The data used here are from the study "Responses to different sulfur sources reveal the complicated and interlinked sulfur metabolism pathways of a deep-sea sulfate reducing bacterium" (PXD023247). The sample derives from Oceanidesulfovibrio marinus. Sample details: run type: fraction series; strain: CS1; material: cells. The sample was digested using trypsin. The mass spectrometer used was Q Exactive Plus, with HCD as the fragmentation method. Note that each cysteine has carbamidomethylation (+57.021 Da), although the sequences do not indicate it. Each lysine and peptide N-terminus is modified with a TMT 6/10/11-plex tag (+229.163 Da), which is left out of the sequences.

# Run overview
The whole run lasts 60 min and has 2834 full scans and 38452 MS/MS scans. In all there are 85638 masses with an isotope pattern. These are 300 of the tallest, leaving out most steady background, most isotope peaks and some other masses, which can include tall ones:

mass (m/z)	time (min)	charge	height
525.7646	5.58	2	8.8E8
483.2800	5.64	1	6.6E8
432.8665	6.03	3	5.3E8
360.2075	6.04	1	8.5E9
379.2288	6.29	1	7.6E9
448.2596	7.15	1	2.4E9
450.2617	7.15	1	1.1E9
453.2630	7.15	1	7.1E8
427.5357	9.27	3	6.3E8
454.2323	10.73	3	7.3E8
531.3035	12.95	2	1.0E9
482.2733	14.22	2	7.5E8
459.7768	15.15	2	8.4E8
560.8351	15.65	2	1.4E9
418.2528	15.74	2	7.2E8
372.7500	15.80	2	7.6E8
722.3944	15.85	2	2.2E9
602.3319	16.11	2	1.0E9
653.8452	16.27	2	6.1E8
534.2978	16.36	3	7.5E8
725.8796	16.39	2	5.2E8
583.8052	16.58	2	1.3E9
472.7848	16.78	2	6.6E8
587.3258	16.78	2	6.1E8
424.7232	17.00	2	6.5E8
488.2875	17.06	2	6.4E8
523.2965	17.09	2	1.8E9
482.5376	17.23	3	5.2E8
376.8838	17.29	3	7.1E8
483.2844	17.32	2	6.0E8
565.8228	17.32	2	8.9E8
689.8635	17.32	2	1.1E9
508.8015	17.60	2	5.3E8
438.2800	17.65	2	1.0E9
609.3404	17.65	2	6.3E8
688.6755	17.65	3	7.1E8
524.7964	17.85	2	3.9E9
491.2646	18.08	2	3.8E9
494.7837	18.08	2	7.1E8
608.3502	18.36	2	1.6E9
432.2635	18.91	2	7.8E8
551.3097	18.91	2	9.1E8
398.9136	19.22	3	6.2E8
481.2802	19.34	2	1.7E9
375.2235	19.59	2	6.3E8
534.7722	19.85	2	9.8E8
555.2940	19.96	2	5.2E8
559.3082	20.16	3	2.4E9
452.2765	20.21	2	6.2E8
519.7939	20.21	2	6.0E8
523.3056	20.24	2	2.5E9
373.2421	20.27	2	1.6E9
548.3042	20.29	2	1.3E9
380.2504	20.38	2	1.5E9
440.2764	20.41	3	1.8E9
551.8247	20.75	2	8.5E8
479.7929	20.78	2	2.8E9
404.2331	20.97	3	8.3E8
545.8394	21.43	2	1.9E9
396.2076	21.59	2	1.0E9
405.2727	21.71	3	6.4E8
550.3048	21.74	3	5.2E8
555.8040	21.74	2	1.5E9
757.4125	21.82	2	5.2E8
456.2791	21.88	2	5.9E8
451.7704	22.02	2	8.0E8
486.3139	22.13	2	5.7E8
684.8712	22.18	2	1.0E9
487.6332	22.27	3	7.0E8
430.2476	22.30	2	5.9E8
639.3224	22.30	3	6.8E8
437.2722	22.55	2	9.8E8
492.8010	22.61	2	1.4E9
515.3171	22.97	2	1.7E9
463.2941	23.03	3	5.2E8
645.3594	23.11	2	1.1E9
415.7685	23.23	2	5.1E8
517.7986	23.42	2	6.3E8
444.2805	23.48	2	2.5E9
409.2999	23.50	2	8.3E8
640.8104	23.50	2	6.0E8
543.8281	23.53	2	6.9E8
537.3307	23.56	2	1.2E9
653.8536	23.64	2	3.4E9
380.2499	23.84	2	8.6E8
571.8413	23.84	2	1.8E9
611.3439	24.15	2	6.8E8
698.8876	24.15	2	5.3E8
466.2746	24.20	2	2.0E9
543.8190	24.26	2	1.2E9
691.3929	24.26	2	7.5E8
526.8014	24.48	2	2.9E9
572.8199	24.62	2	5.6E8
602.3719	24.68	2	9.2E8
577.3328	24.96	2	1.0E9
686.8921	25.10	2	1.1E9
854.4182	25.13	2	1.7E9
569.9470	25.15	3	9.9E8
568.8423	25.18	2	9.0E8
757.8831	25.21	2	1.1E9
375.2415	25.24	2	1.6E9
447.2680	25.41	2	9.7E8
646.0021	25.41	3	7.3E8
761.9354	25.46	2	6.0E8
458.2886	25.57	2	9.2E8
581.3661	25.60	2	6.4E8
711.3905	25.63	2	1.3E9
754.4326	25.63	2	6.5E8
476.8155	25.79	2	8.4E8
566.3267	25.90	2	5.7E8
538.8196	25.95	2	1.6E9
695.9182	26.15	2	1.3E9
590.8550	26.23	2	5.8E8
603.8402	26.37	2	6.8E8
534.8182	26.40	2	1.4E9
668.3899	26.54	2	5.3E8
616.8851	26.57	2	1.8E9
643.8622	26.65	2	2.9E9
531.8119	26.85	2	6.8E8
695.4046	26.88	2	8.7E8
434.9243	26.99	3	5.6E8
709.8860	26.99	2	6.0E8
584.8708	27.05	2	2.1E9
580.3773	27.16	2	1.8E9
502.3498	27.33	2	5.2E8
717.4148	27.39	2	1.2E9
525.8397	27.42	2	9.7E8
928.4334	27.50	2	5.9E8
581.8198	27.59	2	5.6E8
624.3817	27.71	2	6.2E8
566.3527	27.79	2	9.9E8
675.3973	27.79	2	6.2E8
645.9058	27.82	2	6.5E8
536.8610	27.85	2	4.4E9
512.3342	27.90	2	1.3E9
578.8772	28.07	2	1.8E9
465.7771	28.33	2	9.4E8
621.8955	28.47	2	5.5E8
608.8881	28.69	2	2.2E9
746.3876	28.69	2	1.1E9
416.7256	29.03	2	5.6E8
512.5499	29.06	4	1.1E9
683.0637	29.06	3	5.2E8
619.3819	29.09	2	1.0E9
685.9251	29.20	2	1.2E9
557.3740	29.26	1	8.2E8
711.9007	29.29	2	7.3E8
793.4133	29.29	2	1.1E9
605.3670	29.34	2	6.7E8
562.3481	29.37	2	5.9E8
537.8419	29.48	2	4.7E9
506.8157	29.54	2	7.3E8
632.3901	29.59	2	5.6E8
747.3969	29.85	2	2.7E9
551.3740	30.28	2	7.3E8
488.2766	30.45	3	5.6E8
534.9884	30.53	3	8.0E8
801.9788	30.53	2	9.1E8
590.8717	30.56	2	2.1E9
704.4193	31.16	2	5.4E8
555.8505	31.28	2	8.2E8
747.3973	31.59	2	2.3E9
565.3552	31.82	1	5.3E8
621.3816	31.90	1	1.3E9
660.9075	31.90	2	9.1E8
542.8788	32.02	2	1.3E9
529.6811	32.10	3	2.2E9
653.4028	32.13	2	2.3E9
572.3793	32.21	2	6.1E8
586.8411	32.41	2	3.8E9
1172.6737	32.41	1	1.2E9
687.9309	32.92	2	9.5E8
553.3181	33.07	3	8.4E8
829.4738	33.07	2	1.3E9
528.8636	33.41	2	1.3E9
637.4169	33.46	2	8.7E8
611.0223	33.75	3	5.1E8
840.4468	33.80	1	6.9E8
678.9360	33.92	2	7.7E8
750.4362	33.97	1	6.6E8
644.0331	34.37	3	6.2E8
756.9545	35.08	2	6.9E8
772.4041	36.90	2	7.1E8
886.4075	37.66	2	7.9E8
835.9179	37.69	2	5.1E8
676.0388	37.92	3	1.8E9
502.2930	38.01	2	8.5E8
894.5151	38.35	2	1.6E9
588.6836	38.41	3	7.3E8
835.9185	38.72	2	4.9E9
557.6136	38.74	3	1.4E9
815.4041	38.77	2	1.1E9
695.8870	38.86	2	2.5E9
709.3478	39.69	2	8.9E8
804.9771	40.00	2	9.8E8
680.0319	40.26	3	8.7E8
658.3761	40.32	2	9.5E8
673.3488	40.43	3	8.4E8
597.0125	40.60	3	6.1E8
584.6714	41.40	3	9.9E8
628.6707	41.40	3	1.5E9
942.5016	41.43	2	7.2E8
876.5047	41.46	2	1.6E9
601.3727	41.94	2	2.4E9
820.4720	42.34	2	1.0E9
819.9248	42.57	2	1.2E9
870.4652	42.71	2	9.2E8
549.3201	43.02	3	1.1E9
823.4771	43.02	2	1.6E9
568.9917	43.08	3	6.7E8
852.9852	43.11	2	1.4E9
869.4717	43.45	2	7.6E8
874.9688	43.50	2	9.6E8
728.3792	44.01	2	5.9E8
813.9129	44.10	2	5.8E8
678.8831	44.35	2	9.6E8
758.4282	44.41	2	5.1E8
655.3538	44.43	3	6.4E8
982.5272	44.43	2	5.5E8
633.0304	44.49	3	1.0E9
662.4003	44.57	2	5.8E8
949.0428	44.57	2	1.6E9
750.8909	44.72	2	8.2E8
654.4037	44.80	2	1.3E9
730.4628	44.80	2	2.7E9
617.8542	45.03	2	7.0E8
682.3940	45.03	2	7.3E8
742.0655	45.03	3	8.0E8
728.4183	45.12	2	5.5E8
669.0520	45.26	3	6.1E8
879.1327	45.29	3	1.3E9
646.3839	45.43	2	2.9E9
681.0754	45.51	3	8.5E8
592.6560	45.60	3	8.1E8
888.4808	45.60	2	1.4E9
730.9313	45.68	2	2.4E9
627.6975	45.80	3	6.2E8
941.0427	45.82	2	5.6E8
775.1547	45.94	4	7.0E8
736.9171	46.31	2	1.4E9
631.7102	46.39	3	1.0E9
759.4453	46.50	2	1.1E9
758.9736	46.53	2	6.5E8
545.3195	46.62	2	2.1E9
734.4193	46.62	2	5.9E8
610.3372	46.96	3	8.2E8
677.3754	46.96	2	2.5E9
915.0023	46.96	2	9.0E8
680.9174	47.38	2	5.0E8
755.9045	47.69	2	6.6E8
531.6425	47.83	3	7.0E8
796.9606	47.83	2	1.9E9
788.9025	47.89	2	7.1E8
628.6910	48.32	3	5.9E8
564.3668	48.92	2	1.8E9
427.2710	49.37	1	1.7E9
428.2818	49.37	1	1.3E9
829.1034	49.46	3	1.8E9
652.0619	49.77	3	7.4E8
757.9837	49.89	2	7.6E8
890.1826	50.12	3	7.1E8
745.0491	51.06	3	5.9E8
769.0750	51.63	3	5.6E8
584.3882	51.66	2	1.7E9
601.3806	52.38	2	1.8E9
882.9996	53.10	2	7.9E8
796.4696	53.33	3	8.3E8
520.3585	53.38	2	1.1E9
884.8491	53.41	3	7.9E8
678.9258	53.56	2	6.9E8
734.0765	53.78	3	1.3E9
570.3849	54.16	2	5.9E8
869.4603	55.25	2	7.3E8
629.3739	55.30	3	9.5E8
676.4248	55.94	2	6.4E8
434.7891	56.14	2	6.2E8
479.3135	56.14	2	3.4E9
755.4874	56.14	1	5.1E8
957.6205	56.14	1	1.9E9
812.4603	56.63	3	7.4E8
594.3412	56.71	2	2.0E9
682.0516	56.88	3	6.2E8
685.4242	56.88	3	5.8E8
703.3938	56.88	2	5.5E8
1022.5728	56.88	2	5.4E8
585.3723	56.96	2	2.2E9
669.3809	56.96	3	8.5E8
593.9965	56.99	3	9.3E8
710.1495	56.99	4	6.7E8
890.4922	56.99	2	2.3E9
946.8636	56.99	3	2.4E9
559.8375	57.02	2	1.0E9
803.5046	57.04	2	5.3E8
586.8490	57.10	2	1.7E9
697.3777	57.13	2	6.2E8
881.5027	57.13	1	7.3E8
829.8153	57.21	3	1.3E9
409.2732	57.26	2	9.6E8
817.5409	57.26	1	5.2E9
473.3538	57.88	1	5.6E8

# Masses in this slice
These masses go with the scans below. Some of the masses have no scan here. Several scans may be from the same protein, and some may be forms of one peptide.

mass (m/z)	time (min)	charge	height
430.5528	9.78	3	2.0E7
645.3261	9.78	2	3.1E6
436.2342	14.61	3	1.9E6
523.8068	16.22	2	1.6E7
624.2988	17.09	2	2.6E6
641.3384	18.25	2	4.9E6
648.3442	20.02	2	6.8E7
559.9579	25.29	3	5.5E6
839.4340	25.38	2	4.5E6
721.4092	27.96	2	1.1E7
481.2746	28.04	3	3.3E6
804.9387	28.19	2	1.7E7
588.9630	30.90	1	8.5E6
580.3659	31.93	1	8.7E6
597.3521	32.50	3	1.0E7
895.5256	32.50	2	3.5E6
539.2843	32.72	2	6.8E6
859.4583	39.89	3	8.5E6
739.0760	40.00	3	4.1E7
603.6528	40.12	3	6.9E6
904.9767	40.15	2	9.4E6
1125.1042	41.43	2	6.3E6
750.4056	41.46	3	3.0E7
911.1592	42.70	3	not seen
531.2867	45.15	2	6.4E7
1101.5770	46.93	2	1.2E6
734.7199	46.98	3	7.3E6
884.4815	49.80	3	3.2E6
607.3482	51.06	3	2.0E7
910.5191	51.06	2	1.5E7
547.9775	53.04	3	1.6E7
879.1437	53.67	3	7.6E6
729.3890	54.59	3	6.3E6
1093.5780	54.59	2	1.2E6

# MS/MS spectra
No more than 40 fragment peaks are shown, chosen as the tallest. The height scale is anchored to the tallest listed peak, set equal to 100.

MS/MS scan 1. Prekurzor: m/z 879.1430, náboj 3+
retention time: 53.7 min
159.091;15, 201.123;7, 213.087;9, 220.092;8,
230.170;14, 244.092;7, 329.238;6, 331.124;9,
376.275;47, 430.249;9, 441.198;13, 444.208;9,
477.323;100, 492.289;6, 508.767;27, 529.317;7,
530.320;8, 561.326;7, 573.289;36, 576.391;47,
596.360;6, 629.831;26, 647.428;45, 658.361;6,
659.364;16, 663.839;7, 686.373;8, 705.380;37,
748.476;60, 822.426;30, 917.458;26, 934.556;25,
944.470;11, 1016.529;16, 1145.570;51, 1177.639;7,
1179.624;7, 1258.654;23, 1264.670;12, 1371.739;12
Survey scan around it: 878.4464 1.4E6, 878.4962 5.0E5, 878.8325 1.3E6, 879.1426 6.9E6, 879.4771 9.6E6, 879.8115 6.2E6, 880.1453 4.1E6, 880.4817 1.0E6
Call: VTMGSPDVEILSDQWTAVTK (prob. 99%)
Interpreted peaks: 159.091 (Imm-W); 201.123 (internal LS); 213.087 (internal PD); 230.170 (intact tag); 244.092 (internal DQ); 329.238 (b1); 331.124 (internal SDQ); 376.275 (y1); 441.198 (internal PDVE); 444.208 (internal LSDQ); 477.323 (y2); 561.326 (b3); 576.391 (y3); 647.428 (y4); 705.380 (b5); 748.476 (y5); 917.458 (b7); 934.556 (y6); 1016.529 (b8); 1145.570 (b9); 1177.639 (y8); 1258.654 (b10); 1264.670 (y9); 1371.739 (b11)

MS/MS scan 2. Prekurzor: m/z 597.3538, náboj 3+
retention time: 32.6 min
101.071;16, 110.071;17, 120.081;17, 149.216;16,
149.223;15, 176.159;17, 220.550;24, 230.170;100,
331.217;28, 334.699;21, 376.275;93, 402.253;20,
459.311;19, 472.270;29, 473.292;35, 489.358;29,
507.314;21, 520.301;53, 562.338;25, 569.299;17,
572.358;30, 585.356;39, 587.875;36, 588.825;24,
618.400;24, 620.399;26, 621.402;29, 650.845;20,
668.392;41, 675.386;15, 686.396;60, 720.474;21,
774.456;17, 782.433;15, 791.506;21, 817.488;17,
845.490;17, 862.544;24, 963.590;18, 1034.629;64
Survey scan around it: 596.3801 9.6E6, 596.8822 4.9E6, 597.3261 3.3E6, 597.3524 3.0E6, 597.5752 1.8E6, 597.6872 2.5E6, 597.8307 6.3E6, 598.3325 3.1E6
Call: TSGLSVAQQAELK (prob. 99%)
Interpreted peaks: 101.071 (Imm-Q); 230.170 (intact tag); 331.217 (b1); 376.275 (y1); 489.358 (y2); 618.400 (y3); 675.386 (b5); 774.456 (b6); 817.488 (y5); 845.490 (b7)

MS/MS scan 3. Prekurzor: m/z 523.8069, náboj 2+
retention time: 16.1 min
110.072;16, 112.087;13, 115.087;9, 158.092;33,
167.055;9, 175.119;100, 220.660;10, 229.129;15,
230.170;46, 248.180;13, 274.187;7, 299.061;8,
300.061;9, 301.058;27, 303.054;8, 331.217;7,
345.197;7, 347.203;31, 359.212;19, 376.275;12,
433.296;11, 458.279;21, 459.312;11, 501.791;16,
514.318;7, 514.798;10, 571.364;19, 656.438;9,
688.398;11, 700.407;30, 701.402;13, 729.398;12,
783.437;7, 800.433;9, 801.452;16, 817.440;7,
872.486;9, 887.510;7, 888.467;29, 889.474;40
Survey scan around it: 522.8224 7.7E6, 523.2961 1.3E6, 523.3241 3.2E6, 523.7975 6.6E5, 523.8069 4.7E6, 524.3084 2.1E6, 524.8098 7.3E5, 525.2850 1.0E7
Call: EVIETAR (prob. 99%)
Interpreted peaks: 112.087 (Imm-R-NH3); 158.092 (y1-NH3); 175.119 (y1); 229.129 (y2-NH3); 230.170 (intact tag); 331.217 (a1); 347.203 (y3); 359.212 (b1); 458.279 (b2); 514.798 (p-H2O²⁺); 571.364 (b3); 688.398 (y6); 700.407 (b4); 783.437 (b5-H2O); 801.452 (b5); 872.486 (b6)

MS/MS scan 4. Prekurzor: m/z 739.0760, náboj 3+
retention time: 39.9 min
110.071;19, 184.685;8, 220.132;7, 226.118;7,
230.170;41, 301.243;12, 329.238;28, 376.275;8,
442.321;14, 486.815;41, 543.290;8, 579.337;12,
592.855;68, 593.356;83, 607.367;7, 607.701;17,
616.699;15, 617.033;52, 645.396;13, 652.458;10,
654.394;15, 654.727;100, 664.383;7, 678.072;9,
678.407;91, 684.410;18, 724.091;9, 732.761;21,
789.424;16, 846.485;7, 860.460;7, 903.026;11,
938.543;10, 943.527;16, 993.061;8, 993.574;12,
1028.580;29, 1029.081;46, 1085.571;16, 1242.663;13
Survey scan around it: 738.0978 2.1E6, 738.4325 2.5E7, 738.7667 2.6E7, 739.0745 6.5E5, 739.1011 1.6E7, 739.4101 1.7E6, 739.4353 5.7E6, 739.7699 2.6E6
Call: VIPIPEDHPQAPISPYGR (prob. 90%)
Interpreted peaks: 110.071 (Imm-H); 230.170 (intact tag); 301.243 (a1); 329.238 (b1); 442.321 (b2); 543.290 (y10²⁺); 652.458 (b4); 789.424 (y7); 860.460 (y8); 993.574 (b7); 1085.571 (y10)

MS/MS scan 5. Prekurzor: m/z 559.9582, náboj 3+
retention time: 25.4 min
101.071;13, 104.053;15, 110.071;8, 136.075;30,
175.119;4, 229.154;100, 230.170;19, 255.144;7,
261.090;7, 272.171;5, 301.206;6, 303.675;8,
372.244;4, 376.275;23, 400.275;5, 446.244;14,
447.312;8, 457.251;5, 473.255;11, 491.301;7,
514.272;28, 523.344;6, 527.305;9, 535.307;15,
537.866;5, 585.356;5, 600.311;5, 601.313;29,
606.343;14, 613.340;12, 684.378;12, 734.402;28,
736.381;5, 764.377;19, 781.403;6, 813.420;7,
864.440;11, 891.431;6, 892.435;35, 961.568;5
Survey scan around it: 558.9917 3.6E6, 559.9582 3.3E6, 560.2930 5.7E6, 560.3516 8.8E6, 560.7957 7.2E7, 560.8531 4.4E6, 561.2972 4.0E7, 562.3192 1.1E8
Call: AAYAQMEAVGANPR (prob. 99%)
Interpreted peaks: 101.071 (Imm-Q); 104.053 (Imm-M); 136.075 (Imm-Y); 175.119 (y1); 230.170 (intact tag); 255.144 (y2-NH3); 272.171 (y2); 301.206 (b1); 372.244 (b2); 457.251 (y4); 514.272 (y5); 535.307 (b3); 606.343 (b4); 613.340 (y6); 684.378 (y7); 734.402 (b5); 813.420 (y8)

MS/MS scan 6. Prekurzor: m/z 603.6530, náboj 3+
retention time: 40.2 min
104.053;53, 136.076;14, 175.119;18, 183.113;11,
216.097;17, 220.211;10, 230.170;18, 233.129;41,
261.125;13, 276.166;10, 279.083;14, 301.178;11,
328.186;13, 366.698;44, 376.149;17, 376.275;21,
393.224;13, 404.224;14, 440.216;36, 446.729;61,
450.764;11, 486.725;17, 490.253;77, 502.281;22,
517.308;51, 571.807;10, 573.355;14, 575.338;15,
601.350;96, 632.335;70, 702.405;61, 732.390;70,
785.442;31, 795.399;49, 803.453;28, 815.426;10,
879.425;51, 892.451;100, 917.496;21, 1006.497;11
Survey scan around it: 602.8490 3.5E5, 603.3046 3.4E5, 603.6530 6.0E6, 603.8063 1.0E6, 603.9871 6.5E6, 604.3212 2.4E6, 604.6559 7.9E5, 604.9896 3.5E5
Call: MEIVTNPYDLQTR (prob. 99%)
Interpreted peaks: 104.053 (Imm-M); 136.076 (Imm-Y); 175.119 (y1); 216.097 (internal TN); 230.170 (intact tag); 233.129 (internal PY-CO); 261.125 (internal PY); 276.166 (y2); 376.149 (internal PYD); 404.224 (y3); 446.729 (y7²⁺); 490.253 (b2); 517.308 (y4); 575.338 (a3); 632.335 (y5); 702.405 (b4); 785.442 (b5-H2O); 795.399 (y6); 803.453 (b5); 892.451 (y7); 917.496 (b6); 1006.497 (y8)

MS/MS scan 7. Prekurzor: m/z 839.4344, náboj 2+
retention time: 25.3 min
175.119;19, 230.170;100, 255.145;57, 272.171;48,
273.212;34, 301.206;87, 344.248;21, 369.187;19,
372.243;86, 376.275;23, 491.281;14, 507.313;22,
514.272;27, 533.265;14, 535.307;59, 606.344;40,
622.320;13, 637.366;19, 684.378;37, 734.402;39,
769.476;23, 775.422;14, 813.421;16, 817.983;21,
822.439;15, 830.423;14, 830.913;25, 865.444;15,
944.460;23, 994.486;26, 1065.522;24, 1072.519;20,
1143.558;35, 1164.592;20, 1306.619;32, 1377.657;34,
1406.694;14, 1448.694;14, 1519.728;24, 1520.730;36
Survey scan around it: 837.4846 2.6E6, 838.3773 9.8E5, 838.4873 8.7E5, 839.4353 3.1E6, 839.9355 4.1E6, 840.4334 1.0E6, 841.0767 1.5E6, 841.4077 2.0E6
The same neutral mass as scan 5, in a different charge state and at about the same time. Recurring here: scan 5's b3, b4, b5, y1, y2, y5, y7 and y8.
Call: AAYAQMEAVGANPR (prob. 99%)
Interpreted peaks: 175.119 (y1); 230.170 (intact tag); 255.145 (y2-NH3); 272.171 (y2); 273.212 (a1); 301.206 (b1); 344.248 (a2); 369.187 (y3-NH3); 372.243 (b2); 507.313 (a3); 514.272 (y5); 535.307 (b3); 606.344 (b4); 684.378 (y7); 734.402 (b5); 813.421 (y8); 830.423 (p-H2O²⁺); 830.913 (p-NH3²⁺); 865.444 (b6); 944.460 (y9); 994.486 (b7); 1065.522 (b8); 1072.519 (y10); 1143.558 (y11); 1164.592 (b9); 1306.619 (y12); 1377.657 (y13); 1406.694 (b12)

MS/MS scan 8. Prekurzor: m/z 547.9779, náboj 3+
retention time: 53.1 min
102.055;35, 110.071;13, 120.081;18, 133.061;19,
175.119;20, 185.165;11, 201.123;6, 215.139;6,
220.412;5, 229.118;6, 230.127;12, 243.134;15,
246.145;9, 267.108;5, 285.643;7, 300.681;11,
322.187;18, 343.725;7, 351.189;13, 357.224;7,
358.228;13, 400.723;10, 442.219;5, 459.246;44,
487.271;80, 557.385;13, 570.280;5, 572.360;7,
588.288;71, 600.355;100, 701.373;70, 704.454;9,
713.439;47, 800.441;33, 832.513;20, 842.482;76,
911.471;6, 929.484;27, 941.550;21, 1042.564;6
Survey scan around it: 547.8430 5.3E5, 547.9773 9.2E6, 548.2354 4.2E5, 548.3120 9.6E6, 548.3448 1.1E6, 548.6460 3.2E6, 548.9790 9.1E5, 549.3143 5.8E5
Call: QELLEVIEHFR (prob. 99%)
Interpreted peaks: 102.055 (Imm-E); 110.071 (Imm-H); 120.081 (Imm-F); 175.119 (y1); 201.123 (internal EV-CO); 215.139 (internal EL-CO); 229.118 (internal EV); 230.127 (y3²⁺); 243.134 (internal EL); 267.108 (internal EH); 285.643 (y4-H2O²⁺); 322.187 (y2); 351.189 (y5²⁺); 358.228 (b1); 400.723 (y6²⁺); 442.219 (y3-NH3); 459.246 (y3); 487.271 (b2); 570.280 (y4-H2O); 572.360 (a3); 588.288 (y4); 600.355 (b3); 701.373 (y5); 713.439 (b4); 800.441 (y6); 842.482 (b5); 911.471 (y7-H2O); 929.484 (y7); 941.550 (b6); 1042.564 (y8)

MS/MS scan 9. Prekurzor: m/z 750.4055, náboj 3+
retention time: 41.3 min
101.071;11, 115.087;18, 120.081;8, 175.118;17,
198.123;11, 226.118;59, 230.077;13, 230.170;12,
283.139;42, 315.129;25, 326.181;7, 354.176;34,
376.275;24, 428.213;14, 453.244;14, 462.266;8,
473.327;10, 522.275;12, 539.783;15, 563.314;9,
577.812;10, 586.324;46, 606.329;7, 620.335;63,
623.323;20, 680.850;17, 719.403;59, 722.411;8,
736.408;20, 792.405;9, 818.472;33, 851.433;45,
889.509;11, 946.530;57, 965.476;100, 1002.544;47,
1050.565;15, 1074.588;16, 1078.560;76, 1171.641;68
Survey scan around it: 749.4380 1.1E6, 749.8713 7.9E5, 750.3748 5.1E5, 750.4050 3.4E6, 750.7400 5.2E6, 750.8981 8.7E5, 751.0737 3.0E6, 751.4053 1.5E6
Call: YETLDNLPQGAVVGTSSLR (prob. 99%)
Interpreted peaks: 101.071 (Imm-Q); 175.118 (y1); 198.123 (internal PQ-CO); 226.118 (internal PQ); 230.077 (internal DN); 230.170 (intact tag); 283.139 (internal PQG); 354.176 (internal PQGA); 453.244 (internal NLPQ); 462.266 (y4); 522.275 (b2); 563.314 (y5); 577.812 (y12-NH3²⁺); 586.324 (y12²⁺); 620.335 (y6); 623.323 (b3); 719.403 (y7); 736.408 (b4); 818.472 (y8); 851.433 (b5); 889.509 (y9); 946.530 (y10); 965.476 (b6); 1050.565 (a7); 1074.588 (y11); 1078.560 (b7); 1171.641 (y12)

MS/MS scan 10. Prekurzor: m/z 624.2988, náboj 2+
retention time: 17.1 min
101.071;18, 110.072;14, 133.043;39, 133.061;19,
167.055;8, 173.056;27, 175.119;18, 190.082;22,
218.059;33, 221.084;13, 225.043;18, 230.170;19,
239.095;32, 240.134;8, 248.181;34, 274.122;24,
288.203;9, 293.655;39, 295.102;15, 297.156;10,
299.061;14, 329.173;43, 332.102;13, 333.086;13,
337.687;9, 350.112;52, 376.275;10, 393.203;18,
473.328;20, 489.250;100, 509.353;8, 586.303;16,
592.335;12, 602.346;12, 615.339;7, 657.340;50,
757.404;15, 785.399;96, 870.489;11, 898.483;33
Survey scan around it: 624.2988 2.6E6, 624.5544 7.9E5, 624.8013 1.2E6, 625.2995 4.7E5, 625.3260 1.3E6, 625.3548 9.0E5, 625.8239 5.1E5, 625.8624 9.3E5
Call: SGDPAQLCGN (prob. 99%)
Interpreted peaks: 101.071 (Imm-Q); 133.043 (Imm-C(cam)); 133.061 (y1); 173.056 (y2-NH3); 190.082 (y2); 218.059 (internal CG); 230.170 (intact tag); 274.122 (internal LC); 297.156 (internal PAQ); 332.102 (y3-H2O); 333.086 (y3-NH3); 350.112 (y3); 489.250 (b3); 586.303 (b4); 657.340 (b5); 757.404 (a6); 785.399 (b6); 870.489 (a7); 898.483 (b7)

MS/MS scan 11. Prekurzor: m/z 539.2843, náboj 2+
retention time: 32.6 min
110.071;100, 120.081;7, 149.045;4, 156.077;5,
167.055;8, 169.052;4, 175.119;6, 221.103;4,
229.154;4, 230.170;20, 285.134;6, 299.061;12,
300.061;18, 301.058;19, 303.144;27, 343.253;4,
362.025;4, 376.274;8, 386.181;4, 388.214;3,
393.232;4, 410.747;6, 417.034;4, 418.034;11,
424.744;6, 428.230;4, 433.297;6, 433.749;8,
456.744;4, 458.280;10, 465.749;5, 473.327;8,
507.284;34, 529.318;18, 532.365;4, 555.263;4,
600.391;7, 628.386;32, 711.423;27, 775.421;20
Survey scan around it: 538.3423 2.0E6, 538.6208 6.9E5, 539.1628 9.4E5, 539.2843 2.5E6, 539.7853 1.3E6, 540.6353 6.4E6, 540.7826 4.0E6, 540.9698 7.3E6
Call: IDAVM(ox)HF (prob. 99%)
Interpreted peaks: 110.071 (Imm-H); 120.081 (Imm-F); 230.170 (intact tag); 285.134 (y2-H2O); 303.144 (y2); 343.253 (b1); 386.181 (y3-CH4SO); 456.744 (b6²⁺); 458.280 (b2); 507.284 (p-CH4SO²⁺); 529.318 (b3); 600.391 (a4); 628.386 (b4); 711.423 (b5-CH4SO); 775.421 (b5)

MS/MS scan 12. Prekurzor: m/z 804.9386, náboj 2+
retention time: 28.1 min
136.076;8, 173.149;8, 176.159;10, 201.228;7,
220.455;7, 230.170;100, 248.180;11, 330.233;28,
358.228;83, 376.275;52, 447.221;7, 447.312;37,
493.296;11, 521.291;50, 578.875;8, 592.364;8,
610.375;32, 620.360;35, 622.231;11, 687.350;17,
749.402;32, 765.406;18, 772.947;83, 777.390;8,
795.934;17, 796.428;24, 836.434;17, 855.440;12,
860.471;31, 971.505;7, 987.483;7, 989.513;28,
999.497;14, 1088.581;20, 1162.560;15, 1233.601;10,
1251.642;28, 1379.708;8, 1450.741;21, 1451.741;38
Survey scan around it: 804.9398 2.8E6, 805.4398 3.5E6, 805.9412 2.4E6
Call: QYVESYYAK (prob. 99%)
Interpreted peaks: 136.076 (Imm-Y); 230.170 (intact tag); 330.233 (a1); 358.228 (b1); 376.275 (y1); 447.312 (y2); 493.296 (a2); 521.291 (b2); 592.364 (a3); 610.375 (y3); 620.360 (b3); 749.402 (b4); 795.934 (p-H2O²⁺); 796.428 (p-NH3²⁺); 836.434 (b5); 860.471 (y5); 971.505 (y6-H2O); 989.513 (y6); 999.497 (b6); 1088.581 (y7); 1162.560 (b7); 1233.601 (b8); 1251.642 (y8)

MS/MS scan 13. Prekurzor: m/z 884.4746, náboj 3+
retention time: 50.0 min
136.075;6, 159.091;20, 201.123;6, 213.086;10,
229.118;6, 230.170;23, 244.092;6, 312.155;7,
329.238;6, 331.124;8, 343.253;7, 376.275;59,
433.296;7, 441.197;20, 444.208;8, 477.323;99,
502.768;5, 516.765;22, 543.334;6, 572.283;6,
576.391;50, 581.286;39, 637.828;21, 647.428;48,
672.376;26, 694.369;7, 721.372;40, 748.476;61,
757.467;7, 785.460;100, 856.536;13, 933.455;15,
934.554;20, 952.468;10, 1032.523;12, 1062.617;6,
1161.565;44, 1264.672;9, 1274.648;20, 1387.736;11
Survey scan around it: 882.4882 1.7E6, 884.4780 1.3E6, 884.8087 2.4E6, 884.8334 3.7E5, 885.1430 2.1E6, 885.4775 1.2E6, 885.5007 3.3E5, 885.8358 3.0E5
Against scan 1, this peptide measures about 15.99 Da heavier. Shared peaks include that scan's b1, y1, y2, y3, y4, y5, y6 and y9. Moved by the same mass: scan 1's b5 to 721.372, b7 to 933.455, b8 to 1032.523, b9 to 1161.565, b10 to 1274.648.
Call: VTM(ox)GSPDVEILSDQWTAVTK (prob. 99%)
Interpreted peaks: 159.091 (Imm-W); 201.123 (internal LS); 213.086 (internal PD); 229.118 (internal VE); 230.170 (intact tag); 244.092 (internal DQ); 312.155 (internal PDV); 329.238 (b1); 331.124 (internal SDQ); 376.275 (y1); 441.197 (internal PDVE); 444.208 (internal LSDQ); 477.323 (y2); 576.391 (y3); 647.428 (y4); 721.372 (b5); 748.476 (y5); 933.455 (b7); 934.554 (y6); 1032.523 (b8); 1062.617 (y7); 1161.565 (b9); 1264.672 (y9); 1274.648 (b10); 1387.736 (b11)

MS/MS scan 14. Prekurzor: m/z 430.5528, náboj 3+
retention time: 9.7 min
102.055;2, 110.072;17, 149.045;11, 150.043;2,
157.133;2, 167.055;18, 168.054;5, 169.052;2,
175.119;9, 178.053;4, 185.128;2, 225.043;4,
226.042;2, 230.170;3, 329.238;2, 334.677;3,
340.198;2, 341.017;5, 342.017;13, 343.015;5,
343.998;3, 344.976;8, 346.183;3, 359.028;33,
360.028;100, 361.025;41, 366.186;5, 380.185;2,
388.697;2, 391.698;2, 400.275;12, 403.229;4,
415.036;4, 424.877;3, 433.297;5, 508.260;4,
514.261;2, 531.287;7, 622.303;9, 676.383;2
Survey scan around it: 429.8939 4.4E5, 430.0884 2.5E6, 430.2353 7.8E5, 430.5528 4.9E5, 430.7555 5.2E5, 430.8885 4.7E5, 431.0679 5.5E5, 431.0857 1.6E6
Call: YDGGHQLDR (prob. 99%)
Interpreted peaks: 110.072 (Imm-H); 175.119 (y1); 230.170 (intact tag); 334.677 (y5²⁺); 380.185 (b5²⁺); 391.698 (y7²⁺); 403.229 (y3); 424.877 (p-NH3³⁺); 508.260 (b2); 514.261 (y4-NH3); 531.287 (y4); 622.303 (b4)

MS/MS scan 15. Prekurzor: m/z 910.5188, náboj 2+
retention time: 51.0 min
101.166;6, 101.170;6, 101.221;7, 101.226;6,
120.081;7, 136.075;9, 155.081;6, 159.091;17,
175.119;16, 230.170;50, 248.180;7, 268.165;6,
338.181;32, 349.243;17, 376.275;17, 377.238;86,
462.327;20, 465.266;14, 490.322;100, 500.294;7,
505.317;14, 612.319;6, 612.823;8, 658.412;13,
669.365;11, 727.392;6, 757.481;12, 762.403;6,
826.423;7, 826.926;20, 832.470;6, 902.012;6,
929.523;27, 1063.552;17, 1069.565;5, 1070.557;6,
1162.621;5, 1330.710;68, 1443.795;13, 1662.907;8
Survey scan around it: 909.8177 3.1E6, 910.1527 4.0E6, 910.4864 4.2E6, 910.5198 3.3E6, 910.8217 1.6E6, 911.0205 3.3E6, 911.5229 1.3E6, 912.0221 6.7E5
Call: FLPAVGQGALGIEYR (prob. 90%)
Interpreted peaks: 120.081 (Imm-F); 136.075 (Imm-Y); 175.119 (y1); 230.170 (intact tag); 268.165 (internal PAV); 338.181 (y2); 349.243 (a1); 377.238 (b1); 462.327 (a2); 490.322 (b2); 658.412 (b4); 757.481 (b5); 1063.552 (y10); 1162.621 (y11); 1330.710 (y13); 1443.795 (y14)
Looks chimeric with: RPEDGVWPGLWEFPGGNVEK (3+), giving 376.275 (y1); 505.317 (y2); 727.392 (b4); 832.470 (y6); 929.523 (y7); 1069.565 (b7)

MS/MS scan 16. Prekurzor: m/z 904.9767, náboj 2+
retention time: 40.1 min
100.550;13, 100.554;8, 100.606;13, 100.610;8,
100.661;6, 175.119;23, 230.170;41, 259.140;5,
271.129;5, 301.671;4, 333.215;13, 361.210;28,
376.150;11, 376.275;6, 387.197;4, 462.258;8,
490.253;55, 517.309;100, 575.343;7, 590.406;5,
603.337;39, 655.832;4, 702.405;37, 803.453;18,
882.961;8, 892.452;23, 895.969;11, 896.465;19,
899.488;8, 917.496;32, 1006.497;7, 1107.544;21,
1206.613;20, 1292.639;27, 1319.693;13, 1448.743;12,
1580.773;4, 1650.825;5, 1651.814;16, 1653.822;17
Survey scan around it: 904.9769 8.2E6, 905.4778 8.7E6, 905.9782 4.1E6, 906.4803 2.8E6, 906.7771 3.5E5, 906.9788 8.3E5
The same neutral mass as scan 6, in a different charge state and at about the same time. Recurring here: that scan's b2, b4, b5, b6, y1, y4, y7 and y8.
Call: MEIVTNPYDLQTR (prob. 99%)
Interpreted peaks: 175.119 (y1); 230.170 (intact tag); 259.140 (y2-NH3); 333.215 (a1); 361.210 (b1); 376.150 (internal PYD); 387.197 (y3-NH3); 462.258 (a2); 490.253 (b2); 517.309 (y4); 575.343 (a3); 603.337 (b3); 702.405 (b4); 803.453 (b5); 892.452 (y7); 895.969 (p-H2O²⁺); 896.465 (p-NH3²⁺); 899.488 (b6-H2O); 917.496 (b6); 1006.497 (y8); 1107.544 (y9); 1206.613 (y10); 1292.639 (b9); 1319.693 (y11); 1448.743 (y12)

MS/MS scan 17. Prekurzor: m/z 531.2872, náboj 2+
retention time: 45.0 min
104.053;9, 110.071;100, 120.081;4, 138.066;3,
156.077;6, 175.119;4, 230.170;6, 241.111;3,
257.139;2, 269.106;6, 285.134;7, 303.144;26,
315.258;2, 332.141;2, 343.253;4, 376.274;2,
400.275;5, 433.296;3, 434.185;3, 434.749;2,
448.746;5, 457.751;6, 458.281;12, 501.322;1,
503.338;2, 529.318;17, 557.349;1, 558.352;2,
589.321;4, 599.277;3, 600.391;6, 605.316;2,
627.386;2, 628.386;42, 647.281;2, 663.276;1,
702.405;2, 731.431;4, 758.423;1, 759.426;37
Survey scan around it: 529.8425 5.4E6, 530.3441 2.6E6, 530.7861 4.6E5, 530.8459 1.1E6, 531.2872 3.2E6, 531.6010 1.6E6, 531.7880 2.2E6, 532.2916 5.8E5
Compared with scan 11, the neutral mass is about 15.99 Da lighter. The peaks in common include scan 11's b1, b2, b3, b4 and y2. Moved by the same mass, divided by the ion's charge: that scan's b5 to 759.426, b6²⁺ to 448.746.
Call: IDAVMHF (prob. 98%)
Interpreted peaks: 104.053 (Imm-M); 110.071 (Imm-H); 120.081 (Imm-F); 230.170 (intact tag); 241.111 (internal MH-CO); 269.106 (internal MH); 285.134 (y2-H2O); 303.144 (y2); 315.258 (a1); 343.253 (b1); 434.185 (y3); 448.746 (b6²⁺); 458.281 (b2); 501.322 (a3); 529.318 (b3); 600.391 (a4); 628.386 (b4); 731.431 (a5); 759.426 (b5)

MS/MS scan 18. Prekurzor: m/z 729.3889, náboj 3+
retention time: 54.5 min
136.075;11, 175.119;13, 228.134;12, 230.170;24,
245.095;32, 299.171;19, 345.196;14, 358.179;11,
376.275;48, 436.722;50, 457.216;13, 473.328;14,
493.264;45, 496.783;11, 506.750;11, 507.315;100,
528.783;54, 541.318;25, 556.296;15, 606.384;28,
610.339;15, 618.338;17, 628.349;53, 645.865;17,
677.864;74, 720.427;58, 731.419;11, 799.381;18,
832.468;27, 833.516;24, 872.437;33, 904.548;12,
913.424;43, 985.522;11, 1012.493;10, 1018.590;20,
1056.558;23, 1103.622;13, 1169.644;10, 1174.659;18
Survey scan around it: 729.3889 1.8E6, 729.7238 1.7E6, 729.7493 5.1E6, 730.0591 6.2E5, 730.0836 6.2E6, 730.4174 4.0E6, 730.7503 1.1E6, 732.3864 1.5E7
Call: YYENNVAGTLTLLQAMR (prob. 99%)
Interpreted peaks: 136.075 (Imm-Y); 175.119 (y1); 230.170 (intact tag); 556.296 (b2); 618.338 (y5); 731.419 (y6); 799.381 (b4); 832.468 (y7); 913.424 (b5); 1012.493 (b6); 1103.622 (y10); 1174.659 (y11)
Looks chimeric with: DPVSPM(ox)LAINALNVMK (3+), giving 376.275 (y1); 507.315 (y2); 541.318 (b3); 606.384 (y3); 628.349 (b4); 720.427 (y4); 872.437 (b6); 904.548 (y6); 985.522 (b7); 1018.590 (y7); 1056.558 (b8); 1169.644 (b9)

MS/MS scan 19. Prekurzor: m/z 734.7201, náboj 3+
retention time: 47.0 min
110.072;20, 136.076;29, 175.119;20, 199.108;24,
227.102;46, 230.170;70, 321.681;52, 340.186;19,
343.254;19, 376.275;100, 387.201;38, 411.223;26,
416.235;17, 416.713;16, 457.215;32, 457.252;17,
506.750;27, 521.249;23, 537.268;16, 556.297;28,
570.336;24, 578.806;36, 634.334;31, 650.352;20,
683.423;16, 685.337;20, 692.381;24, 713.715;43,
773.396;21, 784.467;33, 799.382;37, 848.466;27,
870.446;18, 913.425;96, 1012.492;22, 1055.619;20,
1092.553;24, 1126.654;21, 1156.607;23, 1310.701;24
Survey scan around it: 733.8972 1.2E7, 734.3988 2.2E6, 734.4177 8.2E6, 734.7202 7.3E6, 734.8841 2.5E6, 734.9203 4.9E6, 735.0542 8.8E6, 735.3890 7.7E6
Relative to scan 18, this peptide measures about 15.99 Da heavier. The peaks in common include that scan's b2, b4, b5, b6 and y1. Moved by the same mass: that scan's y5 to 634.334, y7 to 848.466.
Call: YYENNVAGTLTLLQAM(ox)R (prob. 99%)
Interpreted peaks: 136.076 (Imm-Y); 175.119 (y1); 230.170 (intact tag); 457.252 (y4-CH4SO); 521.249 (y4); 556.297 (b2); 570.336 (y5-CH4SO); 634.334 (y5); 683.423 (y6-CH4SO); 685.337 (b3); 784.467 (y7-CH4SO); 799.382 (b4); 848.466 (y7); 913.425 (b5); 1012.492 (b6); 1055.619 (y10-CH4SO); 1126.654 (y11-CH4SO)

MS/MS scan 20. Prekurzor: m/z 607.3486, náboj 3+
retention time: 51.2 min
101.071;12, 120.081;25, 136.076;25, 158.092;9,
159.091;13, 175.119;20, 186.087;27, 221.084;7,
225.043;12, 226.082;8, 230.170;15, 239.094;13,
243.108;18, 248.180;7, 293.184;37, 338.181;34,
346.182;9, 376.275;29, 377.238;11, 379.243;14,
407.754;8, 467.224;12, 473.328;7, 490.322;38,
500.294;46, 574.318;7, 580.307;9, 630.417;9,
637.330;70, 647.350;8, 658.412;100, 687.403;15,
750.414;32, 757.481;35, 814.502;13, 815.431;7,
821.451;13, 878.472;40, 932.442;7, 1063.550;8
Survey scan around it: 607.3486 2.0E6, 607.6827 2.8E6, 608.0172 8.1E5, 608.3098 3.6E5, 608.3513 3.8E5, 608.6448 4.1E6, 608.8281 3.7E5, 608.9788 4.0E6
The same neutral mass as scan 15, in a different charge state and at about the same time. Shared peaks include that scan's b1, b2, b4, b5, y1, y2 and y10.
Call: FLPAVGQGALGIEYR (prob. 99%)
Interpreted peaks: 101.071 (Imm-Q); 120.081 (Imm-F); 136.076 (Imm-Y); 158.092 (y1-NH3); 175.119 (y1); 186.087 (internal GQ); 230.170 (intact tag); 243.108 (internal GQG); 338.181 (y2); 377.238 (b1); 467.224 (y3); 490.322 (b2); 580.307 (y4); 630.417 (a4); 637.330 (y5); 658.412 (b4); 750.414 (y6); 757.481 (b5); 814.502 (b6); 821.451 (y7); 878.472 (y8); 1063.550 (y10)

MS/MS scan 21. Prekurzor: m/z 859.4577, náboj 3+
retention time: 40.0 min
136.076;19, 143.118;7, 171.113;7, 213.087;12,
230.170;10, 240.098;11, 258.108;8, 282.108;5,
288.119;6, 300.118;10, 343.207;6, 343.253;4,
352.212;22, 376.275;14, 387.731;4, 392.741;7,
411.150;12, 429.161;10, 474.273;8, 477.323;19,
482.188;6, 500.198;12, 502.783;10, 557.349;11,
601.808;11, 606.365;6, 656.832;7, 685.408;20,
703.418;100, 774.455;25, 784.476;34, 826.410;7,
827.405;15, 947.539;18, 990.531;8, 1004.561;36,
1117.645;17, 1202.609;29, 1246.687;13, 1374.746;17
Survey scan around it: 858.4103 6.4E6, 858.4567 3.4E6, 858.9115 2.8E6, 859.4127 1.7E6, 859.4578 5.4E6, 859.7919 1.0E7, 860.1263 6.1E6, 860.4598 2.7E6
Call: IVDQVYGIEQPDSEAPETK (prob. 99%)
Interpreted peaks: 136.076 (Imm-Y); 143.118 (internal GI-CO); 171.113 (internal GI); 213.087 (internal PD); 230.170 (intact tag); 240.098 (internal EQ-H2O); 258.108 (internal EQ); 282.108 (internal PDS-H2O); 288.119 (internal SEA); 300.118 (internal PDS); 343.207 (y4-H2O²⁺); 343.253 (b1); 352.212 (y4²⁺); 376.275 (y1); 387.731 (y5²⁺); 429.161 (internal PDSE); 477.323 (y2); 500.198 (internal PDSEA); 557.349 (b3); 601.808 (y9²⁺); 606.365 (y3); 656.832 (y10-H2O²⁺); 685.408 (b4); 703.418 (y4); 774.455 (y5); 784.476 (b5); 947.539 (b6); 990.531 (y7); 1004.561 (b7); 1117.645 (b8); 1202.609 (y9); 1246.687 (b9); 1374.746 (b10)

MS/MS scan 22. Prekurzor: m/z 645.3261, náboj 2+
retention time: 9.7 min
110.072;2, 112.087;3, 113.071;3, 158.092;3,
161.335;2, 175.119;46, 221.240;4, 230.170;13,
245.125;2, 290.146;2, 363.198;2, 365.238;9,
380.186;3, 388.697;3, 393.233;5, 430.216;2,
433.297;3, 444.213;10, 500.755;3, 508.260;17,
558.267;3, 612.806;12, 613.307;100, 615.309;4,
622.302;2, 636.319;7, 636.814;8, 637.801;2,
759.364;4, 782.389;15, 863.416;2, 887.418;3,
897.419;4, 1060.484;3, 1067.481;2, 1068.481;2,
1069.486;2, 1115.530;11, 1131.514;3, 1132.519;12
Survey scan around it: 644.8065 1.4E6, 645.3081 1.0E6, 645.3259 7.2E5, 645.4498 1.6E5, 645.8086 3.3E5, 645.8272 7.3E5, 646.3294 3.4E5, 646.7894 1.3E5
The same neutral mass as scan 14, in a different charge state and at about the same time. Recurring here: scan 14's b2, b4, b5²⁺ and y1.
Call: YDGGHQLDR (prob. 99%)
Interpreted peaks: 110.072 (Imm-H); 112.087 (Imm-R-NH3); 158.092 (y1-NH3); 175.119 (y1); 230.170 (intact tag); 290.146 (y2); 365.238 (a1); 380.186 (b5²⁺); 393.233 (b1); 444.213 (b6²⁺); 500.755 (b7²⁺); 508.260 (b2); 558.267 (b8²⁺); 622.302 (b4); 636.319 (p-H2O²⁺); 636.814 (p-NH3²⁺); 759.364 (b5); 782.389 (y7); 887.418 (b6); 897.419 (y8); 1115.530 (b8)

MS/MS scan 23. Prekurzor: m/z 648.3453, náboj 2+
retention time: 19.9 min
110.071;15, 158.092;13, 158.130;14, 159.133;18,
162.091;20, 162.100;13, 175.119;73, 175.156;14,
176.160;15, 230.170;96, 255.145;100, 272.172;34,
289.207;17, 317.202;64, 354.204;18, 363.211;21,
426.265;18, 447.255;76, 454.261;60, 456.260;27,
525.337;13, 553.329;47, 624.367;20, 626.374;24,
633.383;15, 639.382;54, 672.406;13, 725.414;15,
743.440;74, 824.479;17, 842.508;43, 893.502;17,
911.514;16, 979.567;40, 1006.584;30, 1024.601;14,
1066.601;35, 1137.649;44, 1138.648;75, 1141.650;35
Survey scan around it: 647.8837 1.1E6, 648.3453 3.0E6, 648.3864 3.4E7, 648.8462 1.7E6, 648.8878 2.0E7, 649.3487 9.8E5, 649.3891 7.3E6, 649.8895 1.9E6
Call: NAYLTEAER (prob. 60%)
Interpreted peaks: 158.092 (y1-NH3); 175.119 (y1); 230.170 (intact tag)

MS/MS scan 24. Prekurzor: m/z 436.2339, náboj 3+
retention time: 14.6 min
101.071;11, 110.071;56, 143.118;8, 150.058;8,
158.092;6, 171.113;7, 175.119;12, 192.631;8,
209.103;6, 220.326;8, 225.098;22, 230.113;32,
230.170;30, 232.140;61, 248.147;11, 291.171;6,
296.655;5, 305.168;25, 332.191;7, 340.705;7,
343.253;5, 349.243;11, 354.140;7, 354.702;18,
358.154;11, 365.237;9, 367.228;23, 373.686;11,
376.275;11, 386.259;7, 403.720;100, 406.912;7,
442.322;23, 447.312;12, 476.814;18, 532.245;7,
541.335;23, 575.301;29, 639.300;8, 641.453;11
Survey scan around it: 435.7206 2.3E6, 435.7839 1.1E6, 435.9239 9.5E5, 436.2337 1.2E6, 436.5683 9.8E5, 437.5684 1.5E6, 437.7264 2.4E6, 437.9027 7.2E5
Call: HQNVLQHAM (prob. 98%)
Interpreted peaks: 101.071 (Imm-Q); 110.071 (Imm-H); 150.058 (y1); 230.170 (intact tag); 248.147 (b2²⁺); 296.655 (b3-NH3²⁺); 305.168 (b3²⁺); 354.702 (b4²⁺); 358.154 (y3); 367.228 (b1)

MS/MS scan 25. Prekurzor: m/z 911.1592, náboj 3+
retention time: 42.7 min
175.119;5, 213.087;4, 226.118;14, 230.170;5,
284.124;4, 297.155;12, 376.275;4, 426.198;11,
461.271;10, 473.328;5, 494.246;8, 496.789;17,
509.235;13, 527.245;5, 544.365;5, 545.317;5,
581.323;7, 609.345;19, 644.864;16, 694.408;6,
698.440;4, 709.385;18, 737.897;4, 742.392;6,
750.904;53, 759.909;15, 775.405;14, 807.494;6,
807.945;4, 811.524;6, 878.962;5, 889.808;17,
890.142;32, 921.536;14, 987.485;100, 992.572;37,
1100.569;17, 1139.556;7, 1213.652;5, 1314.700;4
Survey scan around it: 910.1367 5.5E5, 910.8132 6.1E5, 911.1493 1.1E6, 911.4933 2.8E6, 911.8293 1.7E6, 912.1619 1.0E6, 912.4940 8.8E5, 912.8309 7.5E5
Call: VHDLLNAPQAETLIPDASASAAAAR (prob. 99%)
Interpreted peaks: 175.119 (y1); 213.087 (internal PD); 226.118 (internal PQ); 230.170 (intact tag); 284.124 (internal PDA); 297.155 (internal APQ); 426.198 (internal PQAE); 461.271 (b6²⁺); 494.246 (y11²⁺); 496.789 (b7²⁺); 527.245 (internal PQAET); 545.317 (b8²⁺); 581.323 (b3); 609.345 (b9²⁺); 644.864 (b10²⁺); 694.408 (b4); 709.385 (b11²⁺); 750.904 (b12-H2O²⁺); 759.909 (b12²⁺); 775.405 (y9); 807.494 (b5); 921.536 (b6); 987.485 (y11); 992.572 (b7); 1100.569 (y12); 1213.652 (y13); 1314.700 (y14)

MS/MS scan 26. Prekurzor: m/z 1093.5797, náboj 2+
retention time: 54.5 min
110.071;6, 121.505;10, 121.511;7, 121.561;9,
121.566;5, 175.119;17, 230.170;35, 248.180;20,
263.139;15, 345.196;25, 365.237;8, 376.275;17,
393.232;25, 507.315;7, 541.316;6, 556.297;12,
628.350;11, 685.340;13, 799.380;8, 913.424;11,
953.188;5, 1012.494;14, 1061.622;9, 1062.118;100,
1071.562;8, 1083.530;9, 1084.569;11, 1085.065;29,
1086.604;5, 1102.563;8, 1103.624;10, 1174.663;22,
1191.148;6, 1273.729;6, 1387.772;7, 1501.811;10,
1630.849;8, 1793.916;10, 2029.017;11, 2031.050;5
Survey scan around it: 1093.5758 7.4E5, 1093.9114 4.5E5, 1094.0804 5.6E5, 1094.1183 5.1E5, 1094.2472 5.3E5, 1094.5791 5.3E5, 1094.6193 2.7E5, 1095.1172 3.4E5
Same neutral mass as scan 18, in a different charge state and at about the same time. Recurring here: scan 18's b2, b4, b5, b6, y1, y10 and y11.
Call: YYENNVAGTLTLLQAMR (prob. 99%)
Interpreted peaks: 175.119 (y1); 230.170 (intact tag); 365.237 (a1); 393.232 (b1); 556.297 (b2); 685.340 (b3); 799.380 (b4); 913.424 (b5); 1012.494 (b6); 1083.530 (b7); 1084.569 (p-H2O²⁺); 1085.065 (p-NH3²⁺); 1086.604 (y10-NH3); 1103.624 (y10); 1174.663 (y11); 1273.729 (y12); 1387.772 (y13); 1501.811 (y14); 1630.849 (y15); 1793.916 (y16)

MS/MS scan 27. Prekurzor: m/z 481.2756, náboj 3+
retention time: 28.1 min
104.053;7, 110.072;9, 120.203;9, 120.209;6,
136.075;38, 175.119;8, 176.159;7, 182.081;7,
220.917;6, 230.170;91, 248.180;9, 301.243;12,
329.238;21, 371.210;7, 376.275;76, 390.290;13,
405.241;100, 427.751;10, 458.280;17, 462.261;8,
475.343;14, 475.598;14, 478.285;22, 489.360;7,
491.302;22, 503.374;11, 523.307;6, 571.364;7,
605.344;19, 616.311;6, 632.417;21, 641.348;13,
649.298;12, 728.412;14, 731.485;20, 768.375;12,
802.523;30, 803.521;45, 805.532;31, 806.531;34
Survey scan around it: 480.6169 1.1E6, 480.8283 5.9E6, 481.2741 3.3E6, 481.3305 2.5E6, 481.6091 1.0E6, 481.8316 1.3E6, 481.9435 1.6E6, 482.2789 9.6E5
Call: PYYDAGAVK (prob. 65%)
Interpreted peaks: 136.075 (Imm-Y); 230.170 (intact tag); 376.275 (y1); 475.343 (y2); 475.598 (p-NH3³⁺); 768.375 (b4)

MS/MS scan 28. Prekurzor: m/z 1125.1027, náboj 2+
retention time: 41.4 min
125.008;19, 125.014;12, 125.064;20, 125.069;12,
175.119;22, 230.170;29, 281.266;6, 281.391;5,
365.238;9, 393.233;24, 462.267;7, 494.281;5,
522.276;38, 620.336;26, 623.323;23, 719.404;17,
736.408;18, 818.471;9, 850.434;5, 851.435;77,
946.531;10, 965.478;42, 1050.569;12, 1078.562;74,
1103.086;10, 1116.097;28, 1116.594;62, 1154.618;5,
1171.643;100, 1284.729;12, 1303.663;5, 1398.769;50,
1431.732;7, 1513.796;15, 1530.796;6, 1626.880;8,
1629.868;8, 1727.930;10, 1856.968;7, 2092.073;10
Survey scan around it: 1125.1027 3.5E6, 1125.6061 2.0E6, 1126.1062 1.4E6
The same neutral mass as scan 9, in a different charge state and at about the same time. The peaks in common include scan 9's b7, y1, y4, y6, y7, y8, y10 and y12.
Call: YETLDNLPQGAVVGTSSLR (prob. 99%)
Interpreted peaks: 175.119 (y1); 230.170 (intact tag); 365.238 (a1); 393.233 (b1); 462.267 (y4); 494.281 (a2); 522.276 (b2); 620.336 (y6); 623.323 (b3); 719.404 (y7); 736.408 (b4); 818.471 (y8); 851.435 (b5); 946.531 (y10); 965.478 (b6); 1050.569 (a7); 1078.562 (b7); 1116.097 (p-H2O²⁺); 1116.594 (p-NH3²⁺); 1154.618 (y12-NH3); 1171.643 (y12); 1284.729 (y13); 1303.663 (b9); 1398.769 (y14); 1431.732 (b11); 1513.796 (y15); 1530.796 (b12); 1626.880 (y16); 1629.868 (b13); 1727.930 (y17); 1856.968 (y18)

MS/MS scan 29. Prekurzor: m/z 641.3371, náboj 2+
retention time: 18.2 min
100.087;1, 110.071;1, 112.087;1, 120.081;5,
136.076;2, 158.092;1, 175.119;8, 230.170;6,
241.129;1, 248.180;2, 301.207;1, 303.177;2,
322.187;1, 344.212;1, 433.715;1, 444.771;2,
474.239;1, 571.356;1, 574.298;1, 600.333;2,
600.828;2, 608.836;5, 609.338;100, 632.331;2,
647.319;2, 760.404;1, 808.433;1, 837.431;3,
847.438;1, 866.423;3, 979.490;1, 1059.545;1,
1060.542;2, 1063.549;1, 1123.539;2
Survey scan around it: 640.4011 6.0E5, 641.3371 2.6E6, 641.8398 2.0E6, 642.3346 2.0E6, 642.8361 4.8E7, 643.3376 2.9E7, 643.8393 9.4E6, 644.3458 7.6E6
Call: NSSEISLM(ox)R (prob. 90%)
Interpreted peaks: 112.087 (Imm-R-NH3); 158.092 (y1-NH3); 175.119 (y1); 230.170 (intact tag); 344.212 (b1); 571.356 (y5-CH4SO); 609.338 (p-CH4SO²⁺); 632.331 (p-H2O²⁺); 647.319 (b4); 760.404 (b5); 847.438 (b6)

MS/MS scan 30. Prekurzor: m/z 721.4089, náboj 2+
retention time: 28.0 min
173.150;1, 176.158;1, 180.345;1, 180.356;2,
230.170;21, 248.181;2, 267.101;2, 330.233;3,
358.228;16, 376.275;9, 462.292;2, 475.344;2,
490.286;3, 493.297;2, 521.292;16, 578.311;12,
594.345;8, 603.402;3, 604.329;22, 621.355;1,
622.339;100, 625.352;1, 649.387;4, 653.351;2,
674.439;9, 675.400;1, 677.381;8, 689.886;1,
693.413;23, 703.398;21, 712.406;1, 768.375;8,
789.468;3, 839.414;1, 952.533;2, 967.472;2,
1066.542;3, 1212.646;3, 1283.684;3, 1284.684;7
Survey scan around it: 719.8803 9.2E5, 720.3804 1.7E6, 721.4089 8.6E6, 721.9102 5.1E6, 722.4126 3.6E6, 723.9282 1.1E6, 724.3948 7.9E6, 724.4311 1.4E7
Call: PYYDAGAVK (prob. 99%)
Interpreted peaks: 230.170 (intact tag); 376.275 (y1); 462.292 (a2); 475.344 (y2); 490.286 (b2); 603.402 (y4); 625.352 (a3); 653.351 (b3); 674.439 (y5); 712.406 (p-H2O²⁺); 768.375 (b4); 789.468 (y6); 839.414 (b5); 952.533 (y7); 967.472 (b7); 1066.542 (b8)

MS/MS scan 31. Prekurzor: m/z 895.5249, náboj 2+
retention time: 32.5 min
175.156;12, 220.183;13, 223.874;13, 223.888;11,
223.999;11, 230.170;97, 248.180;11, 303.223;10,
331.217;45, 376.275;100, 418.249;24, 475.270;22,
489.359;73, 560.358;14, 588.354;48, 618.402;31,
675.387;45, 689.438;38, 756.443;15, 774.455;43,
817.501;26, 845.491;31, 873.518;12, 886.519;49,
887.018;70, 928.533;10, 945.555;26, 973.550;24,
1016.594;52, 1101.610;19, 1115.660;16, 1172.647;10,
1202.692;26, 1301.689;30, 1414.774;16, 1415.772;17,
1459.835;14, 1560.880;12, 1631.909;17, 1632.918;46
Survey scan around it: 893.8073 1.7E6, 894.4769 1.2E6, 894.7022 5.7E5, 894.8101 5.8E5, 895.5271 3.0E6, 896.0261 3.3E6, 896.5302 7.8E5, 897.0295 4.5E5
Same neutral mass as scan 2, at another charge and at about the same time. The peaks in common include scan 2's b1, b5, b6, b7, y1, y2, y3 and y5.
Call: TSGLSVAQQAELK (prob. 99%)
Interpreted peaks: 230.170 (intact tag); 303.223 (a1); 331.217 (b1); 376.275 (y1); 418.249 (b2); 475.270 (b3); 489.359 (y2); 560.358 (a4); 588.354 (b4); 618.402 (y3); 675.387 (b5); 689.438 (y4); 756.443 (b6-H2O); 774.455 (b6); 817.501 (y5); 845.491 (b7); 886.519 (p-H2O²⁺); 887.018 (p-NH3²⁺); 928.533 (y6-NH3); 945.555 (y6); 973.550 (b8); 1016.594 (y7); 1101.610 (b9); 1115.660 (y8); 1172.647 (b10); 1202.692 (y9); 1301.689 (b11); 1414.774 (b12); 1415.772 (b12 13C); 1459.835 (y12)

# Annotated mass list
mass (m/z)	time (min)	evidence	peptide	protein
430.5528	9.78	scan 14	YDGGHQLDR	DUF1722 domain-containing protein (A0A6P1ZGQ4)
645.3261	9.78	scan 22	YDGGHQLDR	DUF1722 domain-containing protein (A0A6P1ZGQ4)
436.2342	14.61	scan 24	HQNVLQHAM	DUF1722 domain-containing protein (A0A6P1ZGQ4)
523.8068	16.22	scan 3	EVIETAR	galE
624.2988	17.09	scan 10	SGDPAQLCGN	galE
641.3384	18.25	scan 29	NSSEISLM(ox)R	map
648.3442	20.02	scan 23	NAYLTEAER (uncertain)	panC, if the peptide is right
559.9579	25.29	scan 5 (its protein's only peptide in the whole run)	AAYAQMEAVGANPR	Transcriptional regulator (A0A6P1ZJ02) (rests on one peptide)
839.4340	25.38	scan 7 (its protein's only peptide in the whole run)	AAYAQMEAVGANPR	Transcriptional regulator (A0A6P1ZJ02) (rests on one peptide)
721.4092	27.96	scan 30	PYYDAGAVK	DUF1318 domain-containing protein (A0ABX6NMS3)
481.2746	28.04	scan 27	PYYDAGAVK (uncertain)	DUF1318 domain-containing protein (A0ABX6NMS3), if the peptide is right
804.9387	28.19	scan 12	QYVESYYAK	panC
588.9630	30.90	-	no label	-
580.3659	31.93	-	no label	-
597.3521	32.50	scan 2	TSGLSVAQQAELK	DUF1318 domain-containing protein (A0ABX6NMS3)
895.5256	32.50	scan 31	TSGLSVAQQAELK	DUF1318 domain-containing protein (A0ABX6NMS3)
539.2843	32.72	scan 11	IDAVM(ox)HF	galE
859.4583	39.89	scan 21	IVDQVYGIEQPDSEAPETK	DUF1318 domain-containing protein (A0ABX6NMS3)
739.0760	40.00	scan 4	VIPIPEDHPQAPISPYGR	galE
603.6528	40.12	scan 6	MEIVTNPYDLQTR	panC
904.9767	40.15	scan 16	MEIVTNPYDLQTR	panC
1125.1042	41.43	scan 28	YETLDNLPQGAVVGTSSLR	hemC
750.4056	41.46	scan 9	YETLDNLPQGAVVGTSSLR	hemC
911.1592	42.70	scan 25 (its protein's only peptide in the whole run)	VHDLLNAPQAETLIPDASASAAAAR	MCE family protein (A0A6P1ZIE9) (rests on one peptide)
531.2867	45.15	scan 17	IDAVMHF	galE
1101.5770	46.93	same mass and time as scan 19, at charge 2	YYENNVAGTLTLLQAM(ox)R	galE
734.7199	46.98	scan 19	YYENNVAGTLTLLQAM(ox)R	galE
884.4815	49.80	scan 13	VTM(ox)GSPDVEILSDQWTAVTK	map
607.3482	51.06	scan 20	FLPAVGQGALGIEYR	hemC
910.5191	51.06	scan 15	FLPAVGQGALGIEYR	hemC
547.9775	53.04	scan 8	QELLEVIEHFR	DUF1722 domain-containing protein (A0A6P1ZGQ4)
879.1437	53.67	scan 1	VTMGSPDVEILSDQWTAVTK	map
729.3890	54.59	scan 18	YYENNVAGTLTLLQAMR	galE
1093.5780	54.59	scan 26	YYENNVAGTLTLLQAMR	galE

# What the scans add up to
- Scans 1, 13 and 29: 2 peptides of Methionine aminopeptidase (map, A0A6P1ZDX2). These scans cover residues 11-19 and 211-230 of its 255 residues.
- Scans 2, 21, 30 and 31: 3 peptides of DUF1318 domain-containing protein (E8L03_19740, A0ABX6NMS3). These scans cover residues 38-56, 107-115 and 127-139 of its 188 residues. Scan 27 may belong here too.
- Scans 3, 4, 10, 11, 17, 18, 19 and 26: 5 peptides of UDP-glucose 4-epimerase (galE, A0ABX6NNA8). These scans cover residues 70-76, 92-108, 129-146, 264-270 and 286-295 of its 329 residues.
- Scans 6, 12 and 16: 2 peptides of Pantothenate synthetase (panC, A0ABX6NH73). These scans cover residues 1-13 and 225-233 of its 290 residues. Scan 23 may belong here too.
- Scans 8, 14, 22 and 24: 3 peptides of DUF1722 domain-containing protein (DQK91_11510, A0A6P1ZGQ4). These scans cover residues 29-37, 252-260 and 273-283 of its 327 residues.
- Scans 9, 15, 20 and 28: 2 peptides of Porphobilinogen deaminase (hemC, A0A6P1ZGP4). These scans cover residues 111-129 and 190-204 of its 320 residues.